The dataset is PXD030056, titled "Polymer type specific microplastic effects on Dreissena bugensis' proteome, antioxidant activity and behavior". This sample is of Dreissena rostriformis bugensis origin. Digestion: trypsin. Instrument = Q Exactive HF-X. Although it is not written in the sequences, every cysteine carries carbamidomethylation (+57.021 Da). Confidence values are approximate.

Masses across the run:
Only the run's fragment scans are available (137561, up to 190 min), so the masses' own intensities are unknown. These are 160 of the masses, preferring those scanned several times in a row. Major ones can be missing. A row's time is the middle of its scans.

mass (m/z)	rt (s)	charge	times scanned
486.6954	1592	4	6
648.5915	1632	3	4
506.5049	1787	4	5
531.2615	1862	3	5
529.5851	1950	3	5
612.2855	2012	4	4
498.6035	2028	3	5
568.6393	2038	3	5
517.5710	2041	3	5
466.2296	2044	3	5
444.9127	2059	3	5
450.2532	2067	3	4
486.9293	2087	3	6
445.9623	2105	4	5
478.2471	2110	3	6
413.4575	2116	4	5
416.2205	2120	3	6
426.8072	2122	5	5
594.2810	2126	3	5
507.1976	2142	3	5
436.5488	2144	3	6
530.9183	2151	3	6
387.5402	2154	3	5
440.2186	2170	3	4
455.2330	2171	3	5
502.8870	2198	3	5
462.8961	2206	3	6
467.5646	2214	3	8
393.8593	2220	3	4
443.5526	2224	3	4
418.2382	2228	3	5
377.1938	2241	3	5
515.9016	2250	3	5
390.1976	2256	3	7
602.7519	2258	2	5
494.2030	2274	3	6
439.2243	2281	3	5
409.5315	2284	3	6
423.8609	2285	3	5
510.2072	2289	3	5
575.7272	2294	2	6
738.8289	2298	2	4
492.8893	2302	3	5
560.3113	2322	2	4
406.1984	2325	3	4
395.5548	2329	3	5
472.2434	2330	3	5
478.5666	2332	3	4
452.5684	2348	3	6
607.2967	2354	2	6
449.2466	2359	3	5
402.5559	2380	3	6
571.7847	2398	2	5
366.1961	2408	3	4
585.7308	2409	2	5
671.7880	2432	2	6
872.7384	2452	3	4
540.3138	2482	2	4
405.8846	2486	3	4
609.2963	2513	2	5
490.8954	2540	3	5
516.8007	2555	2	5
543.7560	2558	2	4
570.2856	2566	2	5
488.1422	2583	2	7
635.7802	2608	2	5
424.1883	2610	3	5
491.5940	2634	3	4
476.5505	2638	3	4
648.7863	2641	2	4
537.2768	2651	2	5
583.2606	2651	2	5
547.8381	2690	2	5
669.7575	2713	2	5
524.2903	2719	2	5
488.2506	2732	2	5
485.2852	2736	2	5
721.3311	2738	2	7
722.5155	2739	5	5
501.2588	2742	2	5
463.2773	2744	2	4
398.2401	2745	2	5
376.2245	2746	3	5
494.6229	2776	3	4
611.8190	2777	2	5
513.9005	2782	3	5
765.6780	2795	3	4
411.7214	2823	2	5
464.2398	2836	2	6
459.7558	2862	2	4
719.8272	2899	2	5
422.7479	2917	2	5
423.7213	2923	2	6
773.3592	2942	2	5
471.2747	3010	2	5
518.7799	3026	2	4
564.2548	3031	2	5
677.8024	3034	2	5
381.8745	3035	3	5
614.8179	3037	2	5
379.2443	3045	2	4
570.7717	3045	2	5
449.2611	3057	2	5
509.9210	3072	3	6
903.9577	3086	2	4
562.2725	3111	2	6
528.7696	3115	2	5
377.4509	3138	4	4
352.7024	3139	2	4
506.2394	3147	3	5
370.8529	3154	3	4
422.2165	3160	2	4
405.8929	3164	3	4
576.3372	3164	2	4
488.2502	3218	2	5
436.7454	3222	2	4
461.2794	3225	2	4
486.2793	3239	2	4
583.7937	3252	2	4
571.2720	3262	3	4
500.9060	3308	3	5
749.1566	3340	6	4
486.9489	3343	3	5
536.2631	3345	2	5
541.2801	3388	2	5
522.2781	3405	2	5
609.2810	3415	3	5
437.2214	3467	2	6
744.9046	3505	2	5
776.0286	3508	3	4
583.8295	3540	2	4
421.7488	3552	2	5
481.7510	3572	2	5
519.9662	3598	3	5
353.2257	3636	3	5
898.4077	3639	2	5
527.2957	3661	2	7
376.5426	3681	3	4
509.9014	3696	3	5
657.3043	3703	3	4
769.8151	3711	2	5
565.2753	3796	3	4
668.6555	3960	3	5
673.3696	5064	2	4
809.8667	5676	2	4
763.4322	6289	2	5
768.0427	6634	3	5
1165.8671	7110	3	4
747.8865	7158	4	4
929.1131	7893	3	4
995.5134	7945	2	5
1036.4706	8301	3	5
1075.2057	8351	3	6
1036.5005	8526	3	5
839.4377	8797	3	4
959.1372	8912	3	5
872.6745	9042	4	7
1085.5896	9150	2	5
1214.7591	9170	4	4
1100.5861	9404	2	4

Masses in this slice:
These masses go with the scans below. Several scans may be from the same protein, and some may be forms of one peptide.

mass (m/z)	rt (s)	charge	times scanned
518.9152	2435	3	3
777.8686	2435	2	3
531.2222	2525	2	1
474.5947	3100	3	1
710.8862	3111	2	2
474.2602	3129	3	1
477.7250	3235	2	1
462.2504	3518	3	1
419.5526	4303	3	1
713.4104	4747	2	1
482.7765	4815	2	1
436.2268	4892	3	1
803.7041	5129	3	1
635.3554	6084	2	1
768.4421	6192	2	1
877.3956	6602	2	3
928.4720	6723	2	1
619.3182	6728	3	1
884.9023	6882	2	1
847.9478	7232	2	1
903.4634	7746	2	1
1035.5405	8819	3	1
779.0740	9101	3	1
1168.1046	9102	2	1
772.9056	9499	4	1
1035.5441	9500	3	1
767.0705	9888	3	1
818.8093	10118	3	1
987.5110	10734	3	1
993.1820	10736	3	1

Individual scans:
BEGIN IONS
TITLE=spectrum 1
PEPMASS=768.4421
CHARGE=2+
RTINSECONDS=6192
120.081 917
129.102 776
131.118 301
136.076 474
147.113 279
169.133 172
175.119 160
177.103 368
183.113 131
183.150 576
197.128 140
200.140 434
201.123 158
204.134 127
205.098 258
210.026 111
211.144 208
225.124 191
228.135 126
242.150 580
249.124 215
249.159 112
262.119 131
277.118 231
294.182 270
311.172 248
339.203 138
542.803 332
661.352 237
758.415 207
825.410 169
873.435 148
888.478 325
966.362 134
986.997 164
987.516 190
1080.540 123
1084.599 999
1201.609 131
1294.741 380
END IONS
Peptide candidates:
1. LQPIPVNLSAQ(deam)NLK | 45%
2. LQPIPVNLSAQN(deam)LK | 40%
3. other | 15%
The peaks do not settle the modification site.
Source protein: Ribosomal L1 domain-containing protein 1 (DPMN_026343, A0A9D4LT77, Dreissena polymorpha)
Annotation (first sequence): 147.113: y1+, 661.352: y6+, 888.478: y8+, 1084.599: y10+, 542.803: y10++, 1294.741: y12+, 242.150: b2+, 339.203: b3+, 129.102: y1-H2O+, 225.124: b2-NH3+, 311.172: int PVN

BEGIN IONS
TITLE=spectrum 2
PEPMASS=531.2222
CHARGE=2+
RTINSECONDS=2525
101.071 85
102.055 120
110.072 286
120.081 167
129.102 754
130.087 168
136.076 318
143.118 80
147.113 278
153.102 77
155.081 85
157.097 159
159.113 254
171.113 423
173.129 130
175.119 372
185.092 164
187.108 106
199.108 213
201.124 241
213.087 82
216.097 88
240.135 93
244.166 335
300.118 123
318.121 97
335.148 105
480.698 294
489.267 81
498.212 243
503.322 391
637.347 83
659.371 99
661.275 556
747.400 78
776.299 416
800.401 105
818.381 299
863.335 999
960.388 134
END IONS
Peptide candidates:
1. TPSDYYCR | 99%
Source protein: Uncharacterized protein (DPMN_014221, A0A9D4NAH2, Dreissena polymorpha)
Annotation: 175.119: y1+, 335.148: y2+, 498.212: y3+, 661.275: y4+, 776.299: y5+, 863.335: y6+, 960.388: y7+, 480.698: y7++, 199.108: b2+, 318.121: y2-NH3+, 171.113: a2+, 157.097: int PS-CO, 185.092: int PS, 300.118: int PSD, 136.076: Imm-Y

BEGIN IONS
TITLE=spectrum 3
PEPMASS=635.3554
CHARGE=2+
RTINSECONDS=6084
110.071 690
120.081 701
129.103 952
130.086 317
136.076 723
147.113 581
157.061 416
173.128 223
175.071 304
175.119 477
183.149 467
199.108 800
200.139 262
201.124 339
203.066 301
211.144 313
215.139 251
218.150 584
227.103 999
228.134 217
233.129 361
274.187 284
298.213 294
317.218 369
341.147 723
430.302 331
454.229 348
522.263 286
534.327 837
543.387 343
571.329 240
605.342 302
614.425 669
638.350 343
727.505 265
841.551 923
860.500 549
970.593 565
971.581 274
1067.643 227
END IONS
Peptide candidates:
1. SDPENLALLVAK | 99%
Source protein: Unconventional myosin-VI (DPMN_128365, A0A9D4JXB7, Dreissena polymorpha)
Annotation: 147.113: y1+, 218.150: y2+, 317.218: y3+, 430.302: y4+, 543.387: y5+, 614.425: y6+, 727.505: y7+, 841.551: y8+, 970.593: y9+, 1067.643: y10+, 534.327: y10++, 203.066: b2+, 129.103: y1-H2O+, 130.086: y1-NH3+, 200.139: y2-H2O+, 201.124: y2-NH3+, 175.071: a2+, 298.213: int LAL, 341.147: int PEN, 454.229: int PENL, 638.350: int PENLAL

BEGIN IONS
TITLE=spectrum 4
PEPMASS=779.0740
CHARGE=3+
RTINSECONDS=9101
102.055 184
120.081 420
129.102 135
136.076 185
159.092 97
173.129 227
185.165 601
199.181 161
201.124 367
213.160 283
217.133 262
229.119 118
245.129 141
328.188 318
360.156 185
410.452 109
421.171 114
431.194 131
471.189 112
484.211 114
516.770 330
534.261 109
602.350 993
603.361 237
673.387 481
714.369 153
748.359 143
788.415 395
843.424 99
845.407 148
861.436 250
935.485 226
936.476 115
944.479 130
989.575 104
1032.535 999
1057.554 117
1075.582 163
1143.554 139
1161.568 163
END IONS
Peptide candidates:
1. IVDIGSEFITVEPFDAPGSTLK | 99%
Source protein: Unconventional myosin-VI (DPMN_128365, A0A9D4JXB7, Dreissena polymorpha)
Annotation: 602.350: y6+, 673.387: y7+, 788.415: y8+, 935.485: y9+, 1032.535: y10+, 516.770: y10++, 1161.568: y11+, 213.160: b2+, 328.188: b3+, 714.369: b7+, 861.436: b8+, 129.102: y1-H2O+, 843.424: b8-H2O+, 1057.554: b10-H2O+, 185.165: a2+, 173.129: int TV-CO, 201.124: int TV, 217.133: int PF-CO, 229.119: int DI, 245.129: int PF, 360.156: int PFD, 421.171: int GSEF, 431.194: int PFDA, 102.055: Imm-E, 120.081: Imm-F

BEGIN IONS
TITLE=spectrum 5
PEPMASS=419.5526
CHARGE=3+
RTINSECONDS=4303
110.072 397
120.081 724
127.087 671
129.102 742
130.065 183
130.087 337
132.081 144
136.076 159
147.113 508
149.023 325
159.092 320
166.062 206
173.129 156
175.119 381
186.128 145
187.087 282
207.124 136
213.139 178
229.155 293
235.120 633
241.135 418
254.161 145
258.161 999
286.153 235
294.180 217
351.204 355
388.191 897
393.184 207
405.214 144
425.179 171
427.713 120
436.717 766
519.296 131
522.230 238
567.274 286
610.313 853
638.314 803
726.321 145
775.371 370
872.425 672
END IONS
Peptide candidates:
1. VWVPHATDGFK | 99%
Source protein: Unconventional myosin-VI (DPMN_128365, A0A9D4JXB7, Dreissena polymorpha)
Annotation: 147.113: y1+, 294.180: y2+, 351.204: y3+, 567.274: y5+, 638.314: y6+, 775.371: y7+, 388.191: y7++, 872.425: y8+, 436.717: y8++, 286.153: b2+, 129.102: y1-H2O+, 130.087: y1-NH3+, 427.713: y8-H2O++, 258.161: a2+, 207.124: int PH-CO, 235.120: int PH, 425.179: int HATD, 522.230: int PHATD, 110.072: Imm-H, 120.081: Imm-F, 159.092: Imm-W

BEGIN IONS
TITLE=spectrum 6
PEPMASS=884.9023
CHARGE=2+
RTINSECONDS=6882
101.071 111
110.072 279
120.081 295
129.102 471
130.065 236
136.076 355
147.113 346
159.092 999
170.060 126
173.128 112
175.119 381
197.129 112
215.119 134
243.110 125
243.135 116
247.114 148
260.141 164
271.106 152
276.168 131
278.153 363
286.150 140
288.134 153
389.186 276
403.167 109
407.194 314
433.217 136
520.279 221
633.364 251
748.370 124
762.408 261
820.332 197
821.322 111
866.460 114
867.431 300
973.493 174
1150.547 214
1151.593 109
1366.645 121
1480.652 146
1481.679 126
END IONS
Peptide candidates:
1. WTDNTDCIELIEMK selected as M+1 | 99%
Source protein: Unconventional myosin-VI (DPMN_128365, A0A9D4JXB7, Dreissena polymorpha)
Annotation: 147.113: y1+, 278.153: y2+, 407.194: y3+, 520.279: y4+, 633.364: y5+, 762.408: y6+, 1150.547: y9+, 1480.652: y12+, 288.134: b2+, 129.102: y1-H2O+, 389.186: y3-H2O+, 260.141: a2+, 243.135: int IE, 403.167: int CIE, 159.092: Imm-W

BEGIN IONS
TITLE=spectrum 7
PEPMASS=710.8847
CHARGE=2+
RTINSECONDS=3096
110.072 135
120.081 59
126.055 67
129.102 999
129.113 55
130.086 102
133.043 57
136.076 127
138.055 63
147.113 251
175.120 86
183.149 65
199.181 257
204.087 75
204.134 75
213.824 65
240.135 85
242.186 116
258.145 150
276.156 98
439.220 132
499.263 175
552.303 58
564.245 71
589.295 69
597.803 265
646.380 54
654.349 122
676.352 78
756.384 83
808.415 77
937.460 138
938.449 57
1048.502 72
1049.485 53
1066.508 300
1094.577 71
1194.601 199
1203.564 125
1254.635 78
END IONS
Peptide candidates:
1. ILKEEQQLYEK | 99%
Source protein: Unconventional myosin-VI (DPMN_128365, A0A9D4JXB7, Dreissena polymorpha)
Annotation: 147.113: y1+, 276.156: y2+, 439.220: y3+, 552.303: y4+, 808.415: y6+, 937.460: y7+, 1066.508: y8+, 1194.601: y9+, 597.803: y9++, 654.349: y10++, 129.102: y1-H2O+, 130.086: y1-NH3+, 258.145: y2-H2O+, 1048.502: y8-H2O+, 1049.485: y8-NH3+, 589.295: y9-NH3++, 199.181: a2+, 242.186: int LK, 136.076: Imm-Y

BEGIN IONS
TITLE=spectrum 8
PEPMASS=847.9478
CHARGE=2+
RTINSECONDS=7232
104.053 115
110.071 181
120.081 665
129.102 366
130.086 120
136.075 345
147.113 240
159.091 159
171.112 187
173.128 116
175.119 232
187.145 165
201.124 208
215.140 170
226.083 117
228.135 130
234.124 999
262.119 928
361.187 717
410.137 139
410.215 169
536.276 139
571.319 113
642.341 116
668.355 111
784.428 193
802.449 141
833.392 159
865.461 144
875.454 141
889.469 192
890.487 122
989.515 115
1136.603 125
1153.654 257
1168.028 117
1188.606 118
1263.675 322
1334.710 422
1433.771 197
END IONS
Peptide candidates:
1. NFVAGGFISHYLLEK | 90%
Source protein: Unconventional myosin-VI (DPMN_128365, A0A9D4JXB7, Dreissena polymorpha)
Annotation: 147.113: y1+, 802.449: y6+, 1263.675: y11+, 1334.710: y12+, 1433.771: y13+, 262.119: b2+, 361.187: b3+, 129.102: y1-H2O+, 130.086: y1-NH3+, 784.428: y6-H2O+, 234.124: a2+, 171.112: int VA, 173.128: int IS-CO, 201.124: int IS, 228.135: int VAG, 110.071: Imm-H, 120.081: Imm-F, 136.075: Imm-Y

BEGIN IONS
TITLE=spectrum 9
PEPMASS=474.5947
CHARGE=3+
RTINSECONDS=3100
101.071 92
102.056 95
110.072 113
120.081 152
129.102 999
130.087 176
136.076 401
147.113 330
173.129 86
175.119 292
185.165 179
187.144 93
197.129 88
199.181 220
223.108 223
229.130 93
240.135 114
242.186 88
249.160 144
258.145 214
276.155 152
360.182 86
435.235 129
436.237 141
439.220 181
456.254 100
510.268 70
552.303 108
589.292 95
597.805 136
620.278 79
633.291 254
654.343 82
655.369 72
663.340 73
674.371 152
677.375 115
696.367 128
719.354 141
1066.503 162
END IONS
Peptide candidates:
1. ILKEEQQLYEK selected as M+1 | 99%
Source protein: Unconventional myosin-VI (DPMN_128365, A0A9D4JXB7, Dreissena polymorpha)
Annotation: 147.113: y1+, 276.155: y2+, 439.220: y3+, 552.303: y4+, 1066.503: y8+, 597.805: y9++, 654.343: y10++, 435.235: b7++, 129.102: y1-H2O+, 130.087: y1-NH3+, 258.145: y2-H2O+, 663.340: y5-NH3+, 589.292: y9-NH3++, 199.181: a2+, 101.071: Imm-Q, 102.056: Imm-E, 136.076: Imm-Y

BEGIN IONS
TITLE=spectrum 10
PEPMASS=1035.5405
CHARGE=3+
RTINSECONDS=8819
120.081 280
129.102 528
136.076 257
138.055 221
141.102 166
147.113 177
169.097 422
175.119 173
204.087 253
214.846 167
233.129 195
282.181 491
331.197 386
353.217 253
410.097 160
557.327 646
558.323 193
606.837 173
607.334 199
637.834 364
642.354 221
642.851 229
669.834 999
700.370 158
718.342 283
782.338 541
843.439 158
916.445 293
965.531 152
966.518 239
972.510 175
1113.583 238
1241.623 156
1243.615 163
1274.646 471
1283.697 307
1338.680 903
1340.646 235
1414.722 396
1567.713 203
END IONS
Peptide candidates:
1. KLVGDPNLEFVAMPALAPPDLPM(ox)DPELAK | 90%
Source protein: GTP-binding nuclear protein (DPMN_015507, A0A9D4S683, Dreissena polymorpha)
Annotation: 147.113: y1+, 557.327: y5+, 916.445: y8+, 1241.623: y11+, 1338.680: y12+, 669.834: y12++, 966.518: b9+, 1113.583: b10+, 606.837: b11++, 1283.697: b12+, 642.354: b12++, 1414.722: b13+, 1274.646: b24++, 129.102: y1-H2O+, 965.531: y9-CH4SO+, 637.834: y12-CH4SO++, 972.510: b19-NH3++, 141.102: int PA-CO, 169.097: int PA, 282.181: int PAL, 353.217: int PALA, 700.370: int PNLEFV, 120.081: Imm-F, 607.334: b11++ isotope, 642.851: b12++ isotope

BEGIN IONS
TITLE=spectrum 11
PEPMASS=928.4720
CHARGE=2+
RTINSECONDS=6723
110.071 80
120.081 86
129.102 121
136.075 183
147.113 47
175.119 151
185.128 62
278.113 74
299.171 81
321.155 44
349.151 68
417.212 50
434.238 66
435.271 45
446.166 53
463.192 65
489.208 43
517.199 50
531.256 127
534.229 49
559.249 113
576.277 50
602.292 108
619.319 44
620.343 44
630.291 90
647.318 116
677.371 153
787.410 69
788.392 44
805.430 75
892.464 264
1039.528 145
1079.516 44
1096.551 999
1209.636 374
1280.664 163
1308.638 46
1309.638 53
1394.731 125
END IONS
Peptide candidates:
1. LAGGYNAIGFSQGGQFLR | 99%
Source protein: Palmitoyl-protein thioesterase 1 (DPMN_073925, A0A9D3YHP5, Dreissena polymorpha)
Annotation: 175.119: y1+, 435.271: y3+, 677.371: y6+, 805.430: y7+, 892.464: y8+, 1039.528: y9+, 1096.551: y10+, 1209.636: y11+, 1280.664: y12+, 185.128: b2+, 299.171: b4+, 576.277: b6+, 647.318: b7+, 1079.516: y10-NH3+, 559.249: b6-NH3+, 630.291: b7-NH3+, 619.319: a7+, 278.113: int YN, 349.151: int YNA, 120.081: Imm-F, 136.075: Imm-Y

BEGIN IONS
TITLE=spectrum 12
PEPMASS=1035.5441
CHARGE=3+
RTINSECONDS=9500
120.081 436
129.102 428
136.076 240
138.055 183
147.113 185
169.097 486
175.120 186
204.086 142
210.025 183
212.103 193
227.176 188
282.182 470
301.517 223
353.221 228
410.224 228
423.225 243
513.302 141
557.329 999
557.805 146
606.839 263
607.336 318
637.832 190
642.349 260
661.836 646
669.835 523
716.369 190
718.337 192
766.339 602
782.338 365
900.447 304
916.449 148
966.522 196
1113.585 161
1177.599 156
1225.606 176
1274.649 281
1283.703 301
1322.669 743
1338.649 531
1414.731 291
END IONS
The same precursor as scan 10, but 11 min later. A modification may sit on another residue here, which would move the fragments between the two sites. Recurring here: scan 10's b9+, b10+, b11++, b12+, b12++, b24++, y1+ and y5+.
Peptide candidates:
1. KLVGDPNLEFVAM(ox)PALAPPDLPMDPELAK | 65%
2. KLVGDPNLEFVAMPALAPPDLPM(ox)DPELAK | 25%
The peaks do not settle the modification site.
Source protein: GTP-binding nuclear protein (DPMN_015507, A0A9D4S683, Dreissena polymorpha)
Annotation (first sequence): 147.113: y1+, 557.329: y5+, 900.447: y8+, 1225.606: y11+, 1322.669: y12+, 661.836: y12++, 513.302: b5+, 966.522: b9+, 1113.585: b10+, 606.839: b11++, 1283.703: b12+, 642.349: b12++, 1274.649: b24++, 129.102: y1-H2O+, 169.097: int PA, 212.103: int PN, 282.182: int PAL, 423.225: int PPDL, 120.081: Imm-F, 607.336: b11++ isotope

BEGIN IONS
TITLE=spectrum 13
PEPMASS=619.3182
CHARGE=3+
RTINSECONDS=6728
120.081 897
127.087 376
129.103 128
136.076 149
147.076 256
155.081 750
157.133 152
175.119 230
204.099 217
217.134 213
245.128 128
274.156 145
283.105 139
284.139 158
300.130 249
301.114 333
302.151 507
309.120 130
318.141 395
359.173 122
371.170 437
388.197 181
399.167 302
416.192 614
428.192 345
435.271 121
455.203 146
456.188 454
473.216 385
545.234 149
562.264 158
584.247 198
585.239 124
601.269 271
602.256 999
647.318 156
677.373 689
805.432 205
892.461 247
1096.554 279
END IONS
Same neutral mass as scan 11, at another charge and at about the same time. Recurring here: scan 11's b7+, y1+, y3+, y6+, y7+, y8+ and y10+.
Peptide candidates:
1. LAGGYNAIGFSQGGQFLR | 90%
Source protein: Palmitoyl-protein thioesterase 1 (DPMN_073925, A0A9D3YHP5, Dreissena polymorpha)
Annotation: 175.119: y1+, 435.271: y3+, 677.373: y6+, 805.432: y7+, 892.461: y8+, 1096.554: y10+, 647.318: b7+, 157.133: a2+, 371.170: int QGGQ, 120.081: Imm-F, 136.076: Imm-Y

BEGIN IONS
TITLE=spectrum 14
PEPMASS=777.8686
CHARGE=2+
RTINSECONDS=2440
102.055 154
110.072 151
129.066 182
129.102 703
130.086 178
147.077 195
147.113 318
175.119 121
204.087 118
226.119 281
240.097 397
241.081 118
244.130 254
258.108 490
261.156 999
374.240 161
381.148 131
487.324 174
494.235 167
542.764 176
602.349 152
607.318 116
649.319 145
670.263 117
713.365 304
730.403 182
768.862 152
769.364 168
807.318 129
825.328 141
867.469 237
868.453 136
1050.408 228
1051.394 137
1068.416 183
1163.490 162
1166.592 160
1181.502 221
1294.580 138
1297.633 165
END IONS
Peptide candidates:
1. EQMNNAHQDLINK | 99%
Source protein: Unconventional myosin-VI (DPMN_128365, A0A9D4JXB7, Dreissena polymorpha)
Annotation: 147.113: y1+, 261.156: y2+, 374.240: y3+, 487.324: y4+, 602.349: y5+, 730.403: y6+, 867.469: y7+, 1166.592: y10+, 1297.633: y11+, 649.319: y11++, 258.108: b2+, 825.328: b7+, 1068.416: b9+, 1181.502: b10+, 1294.580: b11+, 129.102: y1-H2O+, 130.086: y1-NH3+, 244.130: y2-NH3+, 240.097: b2-H2O+, 241.081: b2-NH3+, 670.263: b6-H2O+, 807.318: b7-H2O+, 1050.408: b9-H2O+, 1051.394: b9-NH3+, 1163.490: b10-H2O+, 102.055: a1+, 768.862: parent-H2O++, 769.364: parent-NH3++, 381.148: int HQD, 494.235: int HQDL, 110.072: Imm-H

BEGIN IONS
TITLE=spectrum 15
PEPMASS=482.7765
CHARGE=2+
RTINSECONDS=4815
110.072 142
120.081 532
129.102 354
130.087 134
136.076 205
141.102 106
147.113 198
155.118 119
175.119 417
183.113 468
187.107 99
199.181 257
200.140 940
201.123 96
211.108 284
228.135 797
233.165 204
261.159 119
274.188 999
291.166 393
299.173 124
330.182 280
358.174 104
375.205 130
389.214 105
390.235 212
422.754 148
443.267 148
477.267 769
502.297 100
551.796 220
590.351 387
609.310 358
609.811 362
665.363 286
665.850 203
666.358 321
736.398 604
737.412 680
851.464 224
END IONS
Peptide candidates:
1. LNFISVGSK | 99%
Source protein: Unconventional myosin-VI (DPMN_128365, A0A9D4JXB7, Dreissena polymorpha)
Annotation: 147.113: y1+, 291.166: y3+, 390.235: y4+, 477.267: y5+, 590.351: y6+, 737.412: y7+, 851.464: y8+, 228.135: b2+, 375.205: b3+, 129.102: y1-H2O+, 130.087: y1-NH3+, 187.107: y4-NH3++, 211.108: b2-NH3+, 358.174: b3-NH3+, 200.140: a2+, 183.113: int IS-H2O, 201.123: int IS, 233.165: int FI-CO, 261.159: int FI, 120.081: Imm-F

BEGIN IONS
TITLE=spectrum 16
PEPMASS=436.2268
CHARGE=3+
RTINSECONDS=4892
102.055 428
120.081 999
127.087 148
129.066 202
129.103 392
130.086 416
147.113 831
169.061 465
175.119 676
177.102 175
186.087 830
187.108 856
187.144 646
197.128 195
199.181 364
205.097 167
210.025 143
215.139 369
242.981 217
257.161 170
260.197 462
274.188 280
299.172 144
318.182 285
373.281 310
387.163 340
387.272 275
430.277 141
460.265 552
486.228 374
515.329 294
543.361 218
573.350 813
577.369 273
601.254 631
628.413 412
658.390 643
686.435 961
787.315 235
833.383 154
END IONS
Peptide candidates:
1. DVRDDEGFLIK | 99%
Source protein: Unconventional myosin-VI (DPMN_128365, A0A9D4JXB7, Dreissena polymorpha)
Annotation: 147.113: y1+, 260.197: y2+, 373.281: y3+, 187.144: y3++, 577.369: y5+, 486.228: b4+, 601.254: b5+, 787.315: b7+, 129.103: y1-H2O+, 130.086: y1-NH3+, 177.102: b3-H2O++, 187.108: a2+, 318.182: int GFL, 387.163: int RDD, 102.055: Imm-E, 120.081: Imm-F

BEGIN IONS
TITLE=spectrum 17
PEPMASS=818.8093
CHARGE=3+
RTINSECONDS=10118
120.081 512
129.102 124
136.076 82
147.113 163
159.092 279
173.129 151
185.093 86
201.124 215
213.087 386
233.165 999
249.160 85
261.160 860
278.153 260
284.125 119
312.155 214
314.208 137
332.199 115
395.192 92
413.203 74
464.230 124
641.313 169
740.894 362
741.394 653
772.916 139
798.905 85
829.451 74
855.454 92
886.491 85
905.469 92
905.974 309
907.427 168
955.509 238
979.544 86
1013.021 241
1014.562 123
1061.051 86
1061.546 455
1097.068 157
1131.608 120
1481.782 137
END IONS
Peptide candidates:
1. SLLIASVLLGVEKGDLQESLITR | 90%
Source protein: Unconventional myosin-VI (DPMN_128365, A0A9D4JXB7, Dreissena polymorpha)
Annotation: 1131.608: y10+, 772.916: y14++, 829.451: y15++, 1014.562: y19++, 201.124: b2+, 314.208: b3+, 173.129: a2+

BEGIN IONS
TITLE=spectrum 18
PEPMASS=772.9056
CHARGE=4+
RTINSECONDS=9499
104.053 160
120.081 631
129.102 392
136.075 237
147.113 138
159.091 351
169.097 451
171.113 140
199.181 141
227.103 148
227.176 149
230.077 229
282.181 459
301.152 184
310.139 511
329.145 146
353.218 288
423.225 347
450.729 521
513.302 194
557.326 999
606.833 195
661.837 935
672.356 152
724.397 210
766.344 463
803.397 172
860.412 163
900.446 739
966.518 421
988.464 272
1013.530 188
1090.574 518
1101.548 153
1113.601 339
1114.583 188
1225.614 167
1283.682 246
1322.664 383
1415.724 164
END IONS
Against scan 10, the neutral mass is about 16.01 Da lighter. Recurring here: that scan's b9+, b10+, b11++, b12+, y1+ and y5+. Shifted by that mass, divided by the ion's charge: scan 10's y8+ to 900.446, y11+ to 1225.614, y12+ to 1322.664, y12++ to 661.837.
Peptide candidates:
1. KLVGDPNLEFVAMPALAPPDLPMDPELAK | 99%
Source protein: GTP-binding nuclear protein (DPMN_015507, A0A9D4S683, Dreissena polymorpha)
Annotation: 147.113: y1+, 557.326: y5+, 672.356: y6+, 803.397: y7+, 900.446: y8+, 450.729: y8++, 1013.530: y9+, 1225.614: y11+, 1322.664: y12+, 661.837: y12++, 513.302: b5+, 724.397: b7+, 966.518: b9+, 1113.601: b10+, 606.833: b11++, 1283.682: b12+, 129.102: y1-H2O+, 1415.724: y27-NH3++, 169.097: int PA, 171.113: int VA, 227.103: int PE, 282.181: int PAL, 310.139: int PPD, 353.218: int PALA, 423.225: int PPDL, 104.053: Imm-M, 120.081: Imm-F

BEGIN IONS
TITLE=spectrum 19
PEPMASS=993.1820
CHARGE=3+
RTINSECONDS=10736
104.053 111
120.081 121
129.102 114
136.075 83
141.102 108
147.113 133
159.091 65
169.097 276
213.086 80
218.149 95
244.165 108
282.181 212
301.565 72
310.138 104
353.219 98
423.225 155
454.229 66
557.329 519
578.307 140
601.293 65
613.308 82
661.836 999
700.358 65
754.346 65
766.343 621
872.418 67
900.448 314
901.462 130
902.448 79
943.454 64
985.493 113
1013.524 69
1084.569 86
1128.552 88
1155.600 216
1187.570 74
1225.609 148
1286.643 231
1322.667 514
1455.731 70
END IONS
Peptide candidates:
1. LVGDPNLEFVAMP(ox)ALAPPDLPMDPELAK selected as M+1 | 75%
2. LVGDPNLEFVAM(ox)PALAPPDLPMDPELAK selected as M+1 | 10%
The peaks do not settle the modification site.
Source protein: GTP-binding nuclear protein (DPMN_015507, A0A9D4S683, Dreissena polymorpha)
Annotation (first sequence): 147.113: y1+, 218.149: y2+, 557.329: y5+, 900.448: y8+, 1013.524: y9+, 1128.552: y10+, 1225.609: y11+, 613.308: y11++, 1322.667: y12+, 661.836: y12++, 985.493: b9+, 1084.569: b10+, 1155.600: b11+, 1286.643: b12+, 129.102: y1-H2O+, 902.448: y17-H2O++, 141.102: int AP-CO, 169.097: int AP, 213.086: int DP, 282.181: int LAP, 310.138: int PPD, 353.219: int ALAP, 423.225: int PPDL, 454.229: int PNLE, 601.293: int PNLEF, 104.053: Imm-M, 120.081: Imm-F

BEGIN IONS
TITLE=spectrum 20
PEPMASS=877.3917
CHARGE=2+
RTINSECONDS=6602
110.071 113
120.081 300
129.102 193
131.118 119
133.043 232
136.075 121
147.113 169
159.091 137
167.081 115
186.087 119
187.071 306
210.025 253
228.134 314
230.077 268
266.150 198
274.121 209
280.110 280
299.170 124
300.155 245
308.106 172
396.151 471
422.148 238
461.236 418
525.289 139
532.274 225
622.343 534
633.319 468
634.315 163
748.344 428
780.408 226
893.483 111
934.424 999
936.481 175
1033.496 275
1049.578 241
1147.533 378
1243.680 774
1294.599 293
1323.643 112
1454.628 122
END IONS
Peptide candidates:
1. GEICFNVWDTAGQEK | 99%
Source protein: GTP-binding nuclear protein (DPMN_015507, A0A9D4S683, Dreissena polymorpha)
Annotation: 147.113: y1+, 461.236: y4+, 532.274: y5+, 633.319: y6+, 748.344: y7+, 934.424: y8+, 1033.496: y9+, 1147.533: y10+, 1294.599: y11+, 1454.628: y12+, 187.071: b2+, 300.155: b3+, 129.102: y1-H2O+, 186.087: int GQ, 274.121: int IC, 280.110: int CF-CO, 308.106: int CF, 422.148: int CFN, 120.081: Imm-F, 133.043: Imm-C(cam), 159.091: Imm-W

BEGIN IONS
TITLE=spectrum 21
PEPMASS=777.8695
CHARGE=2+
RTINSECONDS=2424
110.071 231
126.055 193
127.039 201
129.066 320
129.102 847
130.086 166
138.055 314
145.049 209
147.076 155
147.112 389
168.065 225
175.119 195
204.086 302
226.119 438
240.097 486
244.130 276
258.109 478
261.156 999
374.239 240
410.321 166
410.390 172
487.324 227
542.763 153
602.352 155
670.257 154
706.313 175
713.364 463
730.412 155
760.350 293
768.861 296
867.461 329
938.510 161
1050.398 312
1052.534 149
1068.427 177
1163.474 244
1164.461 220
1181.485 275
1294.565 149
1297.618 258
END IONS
Same precursor as scan 14 and at about the same time. Shared peaks include scan 14's y1+, y2+, y3+, y4+, y5+, y6+, y7+ and y11+.
Peptide candidates:
1. EQMNNAHQDLINK | 99%
Source protein: Unconventional myosin-VI (DPMN_128365, A0A9D4JXB7, Dreissena polymorpha)
Annotation: 147.112: y1+, 261.156: y2+, 374.239: y3+, 487.324: y4+, 602.352: y5+, 730.412: y6+, 867.461: y7+, 938.510: y8+, 1052.534: y9+, 1297.618: y11+, 258.109: b2+, 1068.427: b9+, 1181.485: b10+, 1294.565: b11+, 129.102: y1-H2O+, 130.086: y1-NH3+, 244.130: y2-NH3+, 240.097: b2-H2O+, 670.257: b6-H2O+, 1050.398: b9-H2O+, 1163.474: b10-H2O+, 1164.461: b10-NH3+, 768.861: parent-H2O++, 110.071: Imm-H

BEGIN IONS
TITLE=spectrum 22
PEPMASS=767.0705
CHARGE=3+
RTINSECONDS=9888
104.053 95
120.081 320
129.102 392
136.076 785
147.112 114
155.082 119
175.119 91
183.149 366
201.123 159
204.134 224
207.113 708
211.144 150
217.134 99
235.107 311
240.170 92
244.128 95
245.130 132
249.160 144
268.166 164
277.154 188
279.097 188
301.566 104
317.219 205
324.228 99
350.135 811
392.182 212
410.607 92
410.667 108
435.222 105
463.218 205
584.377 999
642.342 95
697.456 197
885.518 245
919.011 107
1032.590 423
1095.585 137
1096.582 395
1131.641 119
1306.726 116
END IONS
Peptide candidates:
1. AYDLYLADDKVFGMLPGLLGK | 99%
Source protein: Ribosomal L1 domain-containing protein 1 (DPMN_026343, A0A9D4LT77, Dreissena polymorpha)
Annotation: 147.112: y1+, 204.134: y2+, 317.219: y3+, 584.377: y6+, 697.456: y7+, 885.518: y9+, 1032.590: y10+, 919.011: y17++, 235.107: b2+, 350.135: b3+, 463.218: b4+, 129.102: y1-H2O+, 207.113: a2+, 435.222: a4+, 155.082: int PG, 183.149: int LP-CO, 211.144: int LP, 244.128: int DK, 245.130: int ML, 249.160: int LY-CO, 268.166: int LPG, 277.154: int LY, 279.097: int YD, 392.182: int YDL, 104.053: Imm-M, 120.081: Imm-F, 136.076: Imm-Y

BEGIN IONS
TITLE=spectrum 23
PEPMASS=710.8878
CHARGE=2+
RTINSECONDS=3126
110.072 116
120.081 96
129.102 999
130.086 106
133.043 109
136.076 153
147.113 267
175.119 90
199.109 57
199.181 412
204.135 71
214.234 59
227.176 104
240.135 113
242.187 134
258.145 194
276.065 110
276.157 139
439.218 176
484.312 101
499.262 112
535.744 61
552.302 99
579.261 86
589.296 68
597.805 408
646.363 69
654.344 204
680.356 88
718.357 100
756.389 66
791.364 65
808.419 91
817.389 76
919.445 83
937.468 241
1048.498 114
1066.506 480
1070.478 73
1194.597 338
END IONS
Same precursor as scan 7. Shared peaks include scan 7's y3+, y4+, y6+, y7+, y8+, y9+, y9++ and y10++.
Peptide candidates:
1. ILKEEQQLYEK | 99%
Source protein: Unconventional myosin-VI (DPMN_128365, A0A9D4JXB7, Dreissena polymorpha)
Annotation: 147.113: y1+, 276.157: y2+, 439.218: y3+, 552.302: y4+, 680.356: y5+, 808.419: y6+, 937.468: y7+, 1066.506: y8+, 1194.597: y9+, 597.805: y9++, 654.344: y10++, 227.176: b2+, 484.312: b4+, 129.102: y1-H2O+, 130.086: y1-NH3+, 258.145: y2-H2O+, 919.445: y7-H2O+, 1048.498: y8-H2O+, 589.296: y9-NH3++, 199.181: a2+, 242.187: int LK, 136.076: Imm-Y

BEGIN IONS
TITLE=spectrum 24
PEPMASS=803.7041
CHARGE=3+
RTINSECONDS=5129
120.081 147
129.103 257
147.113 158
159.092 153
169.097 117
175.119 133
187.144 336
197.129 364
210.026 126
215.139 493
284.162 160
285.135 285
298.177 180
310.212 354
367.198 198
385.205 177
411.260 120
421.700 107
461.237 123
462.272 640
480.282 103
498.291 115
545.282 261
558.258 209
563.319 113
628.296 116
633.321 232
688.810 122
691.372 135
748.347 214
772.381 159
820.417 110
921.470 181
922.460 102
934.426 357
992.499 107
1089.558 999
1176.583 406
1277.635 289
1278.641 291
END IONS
Relative to scan 20, this peptide measures about 655.32 Da heavier. Shared peaks include that scan's y1+, y4+, y6+, y7+ and y8+.
Peptide candidates:
1. FHTNRGEICFNVWDTAGQEK | 90%
Source protein: GTP-binding nuclear protein (DPMN_015507, A0A9D4S683, Dreissena polymorpha)
Annotation: 147.113: y1+, 461.237: y4+, 633.321: y6+, 748.347: y7+, 934.426: y8+, 285.135: b2+, 421.700: b7++, 558.258: b9++, 688.810: b11++, 129.103: y1-H2O+, 120.081: Imm-F, 159.092: Imm-W

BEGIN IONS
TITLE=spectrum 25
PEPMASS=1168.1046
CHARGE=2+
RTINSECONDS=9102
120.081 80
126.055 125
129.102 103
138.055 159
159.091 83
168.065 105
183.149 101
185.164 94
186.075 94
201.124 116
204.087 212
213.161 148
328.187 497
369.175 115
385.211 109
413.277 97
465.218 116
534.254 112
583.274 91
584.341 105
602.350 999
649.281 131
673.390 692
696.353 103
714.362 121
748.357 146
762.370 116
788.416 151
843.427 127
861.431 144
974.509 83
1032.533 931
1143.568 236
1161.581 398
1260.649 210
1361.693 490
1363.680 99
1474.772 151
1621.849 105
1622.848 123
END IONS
Same neutral mass as scan 4, in a different charge state and at about the same time. Recurring here: scan 4's b3+, b7+, b8+, y6+, y7+, y8+, y10+ and y11+.
Peptide candidates:
1. IVDIGSEFITVEPFDAPGSTLK | 99%
Source protein: Unconventional myosin-VI (DPMN_128365, A0A9D4JXB7, Dreissena polymorpha)
Annotation: 602.350: y6+, 673.390: y7+, 788.416: y8+, 1032.533: y10+, 1161.581: y11+, 1260.649: y12+, 1361.693: y13+, 1474.772: y14+, 1621.849: y15+, 213.161: b2+, 328.187: b3+, 714.362: b7+, 861.431: b8+, 974.509: b9+, 129.102: y1-H2O+, 584.341: y6-H2O+, 1143.568: y11-H2O+, 696.353: b7-H2O+, 843.427: b8-H2O+, 185.164: a2+, 201.124: int TV, 385.211: int VDIG, 120.081: Imm-F, 1622.848: y15+ isotope

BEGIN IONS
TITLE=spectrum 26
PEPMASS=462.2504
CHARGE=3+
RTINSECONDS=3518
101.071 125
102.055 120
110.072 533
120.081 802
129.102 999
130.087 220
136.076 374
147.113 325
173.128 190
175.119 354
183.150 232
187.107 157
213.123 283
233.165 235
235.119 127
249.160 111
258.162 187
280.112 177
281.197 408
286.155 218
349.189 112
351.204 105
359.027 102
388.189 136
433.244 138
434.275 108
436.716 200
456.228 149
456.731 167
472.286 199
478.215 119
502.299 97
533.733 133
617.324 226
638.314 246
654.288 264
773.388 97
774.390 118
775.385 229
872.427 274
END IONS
Relative to scan 5, this peptide measures about 128.09 Da heavier. Shared peaks include that scan's y1+, y3+, y6+, y7++, y8+ and y8++.
Peptide candidates:
1. KVWVPHATDGFK | 90%
Source protein: Unconventional myosin-VI (DPMN_128365, A0A9D4JXB7, Dreissena polymorpha)
Annotation: 147.113: y1+, 351.204: y3+, 638.314: y6+, 388.189: y7++, 872.427: y8+, 436.716: y8++, 129.102: y1-H2O+, 130.087: y1-NH3+, 110.072: Imm-H, 120.081: Imm-F

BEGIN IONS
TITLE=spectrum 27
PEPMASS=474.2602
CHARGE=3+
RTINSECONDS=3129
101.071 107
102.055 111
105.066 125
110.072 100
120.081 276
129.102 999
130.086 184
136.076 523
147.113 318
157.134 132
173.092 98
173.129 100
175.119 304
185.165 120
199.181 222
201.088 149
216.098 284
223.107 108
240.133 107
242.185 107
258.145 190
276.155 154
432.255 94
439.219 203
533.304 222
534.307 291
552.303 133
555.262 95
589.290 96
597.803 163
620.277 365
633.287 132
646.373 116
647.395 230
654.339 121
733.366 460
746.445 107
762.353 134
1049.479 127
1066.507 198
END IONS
Same neutral mass as scan 23, at another charge and at about the same time. The peaks in common include scan 23's y1+, y2+, y3+, y4+, y8+, y9++ and y10++.
Peptide candidates:
1. ILKEEQQLYEK | 99%
Source protein: Unconventional myosin-VI (DPMN_128365, A0A9D4JXB7, Dreissena polymorpha)
Annotation: 147.113: y1+, 276.155: y2+, 439.219: y3+, 552.303: y4+, 1066.507: y8+, 597.803: y9++, 654.339: y10++, 129.102: y1-H2O+, 130.086: y1-NH3+, 258.145: y2-H2O+, 1049.479: y8-NH3+, 589.290: y9-NH3++, 199.181: a2+, 101.071: Imm-Q, 102.055: Imm-E, 136.076: Imm-Y

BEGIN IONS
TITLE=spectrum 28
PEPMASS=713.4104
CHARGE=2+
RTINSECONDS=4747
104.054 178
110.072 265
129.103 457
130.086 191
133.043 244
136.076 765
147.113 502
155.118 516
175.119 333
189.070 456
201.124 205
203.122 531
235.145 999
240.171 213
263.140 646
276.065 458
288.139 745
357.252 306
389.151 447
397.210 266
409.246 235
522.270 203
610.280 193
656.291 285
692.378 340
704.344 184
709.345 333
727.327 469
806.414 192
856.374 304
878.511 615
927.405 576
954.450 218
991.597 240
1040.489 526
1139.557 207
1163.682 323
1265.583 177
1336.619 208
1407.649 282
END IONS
Peptide candidates:
1. YVATLGVEVHPLK | 90%
Source protein: GTP-binding nuclear protein (DPMN_015507, A0A9D4S683, Dreissena polymorpha)
Annotation: 147.113: y1+, 357.252: y3+, 878.511: y8+, 991.597: y9+, 1163.682: y11+, 263.140: b2+, 129.103: y1-H2O+, 130.086: y1-NH3+, 235.145: a2+, 110.072: Imm-H, 136.076: Imm-Y

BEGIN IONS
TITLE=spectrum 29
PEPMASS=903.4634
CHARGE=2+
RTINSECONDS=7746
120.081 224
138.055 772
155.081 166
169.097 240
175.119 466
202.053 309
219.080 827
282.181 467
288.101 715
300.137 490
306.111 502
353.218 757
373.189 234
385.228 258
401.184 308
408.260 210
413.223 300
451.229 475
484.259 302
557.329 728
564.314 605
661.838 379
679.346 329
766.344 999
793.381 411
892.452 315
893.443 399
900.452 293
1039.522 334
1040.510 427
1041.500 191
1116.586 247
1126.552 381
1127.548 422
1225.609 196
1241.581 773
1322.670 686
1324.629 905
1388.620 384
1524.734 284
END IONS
Against scan 18, this peptide measures about 1282.68 Da lighter. Shared peaks include that scan's y5+, y8+, y11+, y12+ and y12++.
Peptide candidates:
1. MPALAPPDLPMDPELAK | 90%
Source protein: GTP-binding nuclear protein (DPMN_015507, A0A9D4S683, Dreissena polymorpha)
Annotation: 557.329: y5+, 900.452: y8+, 1225.609: y11+, 1322.670: y12+, 661.838: y12++, 300.137: b3+, 413.223: b4+, 484.259: b5+, 385.228: a4+, 282.181: int PAL, 353.218: int PALA

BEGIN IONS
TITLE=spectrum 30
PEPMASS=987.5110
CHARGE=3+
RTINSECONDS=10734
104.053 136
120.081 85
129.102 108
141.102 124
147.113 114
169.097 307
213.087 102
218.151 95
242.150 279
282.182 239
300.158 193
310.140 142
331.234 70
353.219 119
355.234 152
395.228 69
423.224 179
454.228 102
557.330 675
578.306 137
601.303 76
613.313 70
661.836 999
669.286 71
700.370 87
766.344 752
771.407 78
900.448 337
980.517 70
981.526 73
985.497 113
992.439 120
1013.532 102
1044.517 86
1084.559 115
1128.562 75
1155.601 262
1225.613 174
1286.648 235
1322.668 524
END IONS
Compared with scan 18, the neutral mass is about 128.08 Da lighter. Shared peaks include scan 18's y1+, y5+, y8+, y9+, y11+, y12+ and y12++. Moved by the same mass: scan 18's b10+ to 985.497 (b9+ here), b12+ to 1155.601 (b11+ here).
Peptide candidates:
1. LVGDPNLEFVAMPALAPPDLPMDPELAK | 90%
Source protein: GTP-binding nuclear protein (DPMN_015507, A0A9D4S683, Dreissena polymorpha)
Annotation: 147.113: y1+, 218.151: y2+, 331.234: y3+, 557.330: y5+, 900.448: y8+, 1013.532: y9+, 1128.562: y10+, 1225.613: y11+, 613.313: y11++, 1322.668: y12+, 661.836: y12++, 985.497: b9+, 1084.559: b10+, 1155.601: b11+, 1286.648: b12+, 129.102: y1-H2O+, 141.102: int PA-CO, 169.097: int PA, 213.087: int DP, 282.182: int PAL, 310.140: int PPD, 353.219: int PALA, 423.224: int PPDL, 454.228: int PNLE, 669.286: int PDLPMD, 700.370: int PNLEFV, 104.053: Imm-M, 120.081: Imm-F

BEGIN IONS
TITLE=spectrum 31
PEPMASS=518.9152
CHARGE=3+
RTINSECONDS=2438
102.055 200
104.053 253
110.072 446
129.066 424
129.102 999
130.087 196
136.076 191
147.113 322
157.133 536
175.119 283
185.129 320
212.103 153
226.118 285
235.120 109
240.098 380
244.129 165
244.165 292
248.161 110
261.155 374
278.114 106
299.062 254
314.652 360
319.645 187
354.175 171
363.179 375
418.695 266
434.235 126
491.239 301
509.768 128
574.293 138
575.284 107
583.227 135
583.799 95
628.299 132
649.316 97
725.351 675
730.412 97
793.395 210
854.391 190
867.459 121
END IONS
Same neutral mass as scan 21, at another charge and at about the same time. Recurring here: scan 21's y1+, y2+, y6+ and y7+.
Peptide candidates:
1. EQMNNAHQDLINK | 99%
Source protein: Unconventional myosin-VI (DPMN_128365, A0A9D4JXB7, Dreissena polymorpha)
Annotation: 147.113: y1+, 261.155: y2+, 244.165: y4++, 730.412: y6+, 867.459: y7+, 434.235: y7++, 583.799: y10++, 649.316: y11++, 129.102: y1-H2O+, 130.087: y1-NH3+, 244.129: y2-NH3+, 575.284: y10-NH3++, 240.098: b2-H2O+, 102.055: a1+, 104.053: Imm-M, 110.072: Imm-H

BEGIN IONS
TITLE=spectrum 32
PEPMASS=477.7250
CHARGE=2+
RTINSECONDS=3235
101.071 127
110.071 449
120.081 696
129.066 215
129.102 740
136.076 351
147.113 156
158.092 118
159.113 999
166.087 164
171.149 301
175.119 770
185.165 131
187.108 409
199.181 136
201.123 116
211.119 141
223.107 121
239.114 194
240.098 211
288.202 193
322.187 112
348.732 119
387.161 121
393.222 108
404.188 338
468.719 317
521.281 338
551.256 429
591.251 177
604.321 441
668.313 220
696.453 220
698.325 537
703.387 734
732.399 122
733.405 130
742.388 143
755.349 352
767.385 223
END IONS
Peptide candidates:
1. QQFFNDR | 95%
Source protein: Unconventional myosin-VI (DPMN_128365, A0A9D4JXB7, Dreissena polymorpha)
Annotation: 175.119: y1+, 698.325: y5+, 404.188: b3+, 551.256: b4+, 158.092: y1-NH3+, 239.114: b2-H2O+, 240.098: b2-NH3+, 387.161: b3-NH3+, 101.071: a1+, 468.719: parent-H2O++, 120.081: Imm-F

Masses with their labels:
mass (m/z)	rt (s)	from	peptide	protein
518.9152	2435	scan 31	EQMNNAHQDLINK	Unconventional myosin-VI (A0A9D4JXB7)
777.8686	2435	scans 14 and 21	EQMNNAHQDLINK	Unconventional myosin-VI (A0A9D4JXB7)
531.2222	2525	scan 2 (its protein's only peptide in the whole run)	TPSDYYCR	Uncharacterized protein (A0A9D4NAH2) (rests on one peptide)
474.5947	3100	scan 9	ILKEEQQLYEK selected as M+1	Unconventional myosin-VI (A0A9D4JXB7)
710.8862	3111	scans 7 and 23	ILKEEQQLYEK	Unconventional myosin-VI (A0A9D4JXB7)
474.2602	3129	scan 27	ILKEEQQLYEK	Unconventional myosin-VI (A0A9D4JXB7)
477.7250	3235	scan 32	QQFFNDR	Unconventional myosin-VI (A0A9D4JXB7)
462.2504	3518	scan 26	KVWVPHATDGFK	Unconventional myosin-VI (A0A9D4JXB7)
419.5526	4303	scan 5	VWVPHATDGFK	Unconventional myosin-VI (A0A9D4JXB7)
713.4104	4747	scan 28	YVATLGVEVHPLK	GTP-binding nuclear protein (A0A9D4S683)
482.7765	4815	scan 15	LNFISVGSK	Unconventional myosin-VI (A0A9D4JXB7)
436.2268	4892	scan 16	DVRDDEGFLIK	Unconventional myosin-VI (A0A9D4JXB7)
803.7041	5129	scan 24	FHTNRGEICFNVWDTAGQEK	GTP-binding nuclear protein (A0A9D4S683)
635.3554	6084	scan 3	SDPENLALLVAK	Unconventional myosin-VI (A0A9D4JXB7)
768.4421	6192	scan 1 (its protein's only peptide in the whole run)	LQPIPVNLSAQ(deam)NLK (site uncertain)	Ribosomal L1 domain-containing protein 1 (A0A9D4LT77) (rests on one peptide)
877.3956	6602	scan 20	GEICFNVWDTAGQEK	GTP-binding nuclear protein (A0A9D4S683)
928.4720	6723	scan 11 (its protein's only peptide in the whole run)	LAGGYNAIGFSQGGQFLR	Palmitoyl-protein thioesterase 1 (A0A9D3YHP5) (rests on one peptide)
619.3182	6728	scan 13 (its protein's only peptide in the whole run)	LAGGYNAIGFSQGGQFLR	Palmitoyl-protein thioesterase 1 (A0A9D3YHP5) (rests on one peptide)
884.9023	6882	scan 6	WTDNTDCIELIEMK selected as M+1	Unconventional myosin-VI (A0A9D4JXB7)
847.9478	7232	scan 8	NFVAGGFISHYLLEK	Unconventional myosin-VI (A0A9D4JXB7)
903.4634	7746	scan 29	MPALAPPDLPMDPELAK	GTP-binding nuclear protein (A0A9D4S683)
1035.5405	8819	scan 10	KLVGDPNLEFVAMPALAPPDLPM(ox)DPELAK	GTP-binding nuclear protein (A0A9D4S683)
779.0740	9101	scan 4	IVDIGSEFITVEPFDAPGSTLK	Unconventional myosin-VI (A0A9D4JXB7)
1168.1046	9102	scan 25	IVDIGSEFITVEPFDAPGSTLK	Unconventional myosin-VI (A0A9D4JXB7)
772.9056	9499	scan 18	KLVGDPNLEFVAMPALAPPDLPMDPELAK	GTP-binding nuclear protein (A0A9D4S683)
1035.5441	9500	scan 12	KLVGDPNLEFVAM(ox)PALAPPDLPMDPELAK (site uncertain)	GTP-binding nuclear protein (A0A9D4S683)
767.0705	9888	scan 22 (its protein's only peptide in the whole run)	AYDLYLADDKVFGMLPGLLGK	Ribosomal L1 domain-containing protein 1 (A0A9D4LT77) (rests on one peptide)
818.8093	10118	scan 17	SLLIASVLLGVEKGDLQESLITR	Unconventional myosin-VI (A0A9D4JXB7)
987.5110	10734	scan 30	LVGDPNLEFVAMPALAPPDLPMDPELAK	GTP-binding nuclear protein (A0A9D4S683)
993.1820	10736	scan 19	LVGDPNLEFVAMP(ox)ALAPPDLPMDPELAK selected as M+1 (site uncertain)	GTP-binding nuclear protein (A0A9D4S683)

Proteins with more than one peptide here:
- Scans 1 and 22: 2 peptides of Ribosomal L1 domain-containing protein 1 (DPMN_026343, A0A9D4LT77, Dreissena polymorpha). These scans cover residues 71-91 and 99-112 of its 385 residues.
- Scans 3, 4, 5, 6, 7, 8, 9, 14, 15, 16, 17, 21, 23, 25, 26, 27, 31 and 32: 12 peptides of Unconventional myosin-VI (DPMN_128365, A0A9D4JXB7, Dreissena polymorpha). These scans cover residues 6-17, 21-42, 219-233, 373-395, 495-512, 522-535, 584-594, 645-653, 779-790 and 900-912 of its 1259 residues.
- Scans 10, 12, 18, 19, 20, 24, 28, 29 and 30: 6 peptides of GTP-binding nuclear protein (DPMN_015507, A0A9D4S683, Dreissena polymorpha). These scans cover residues 36-68 and 164-192 of its 213 residues.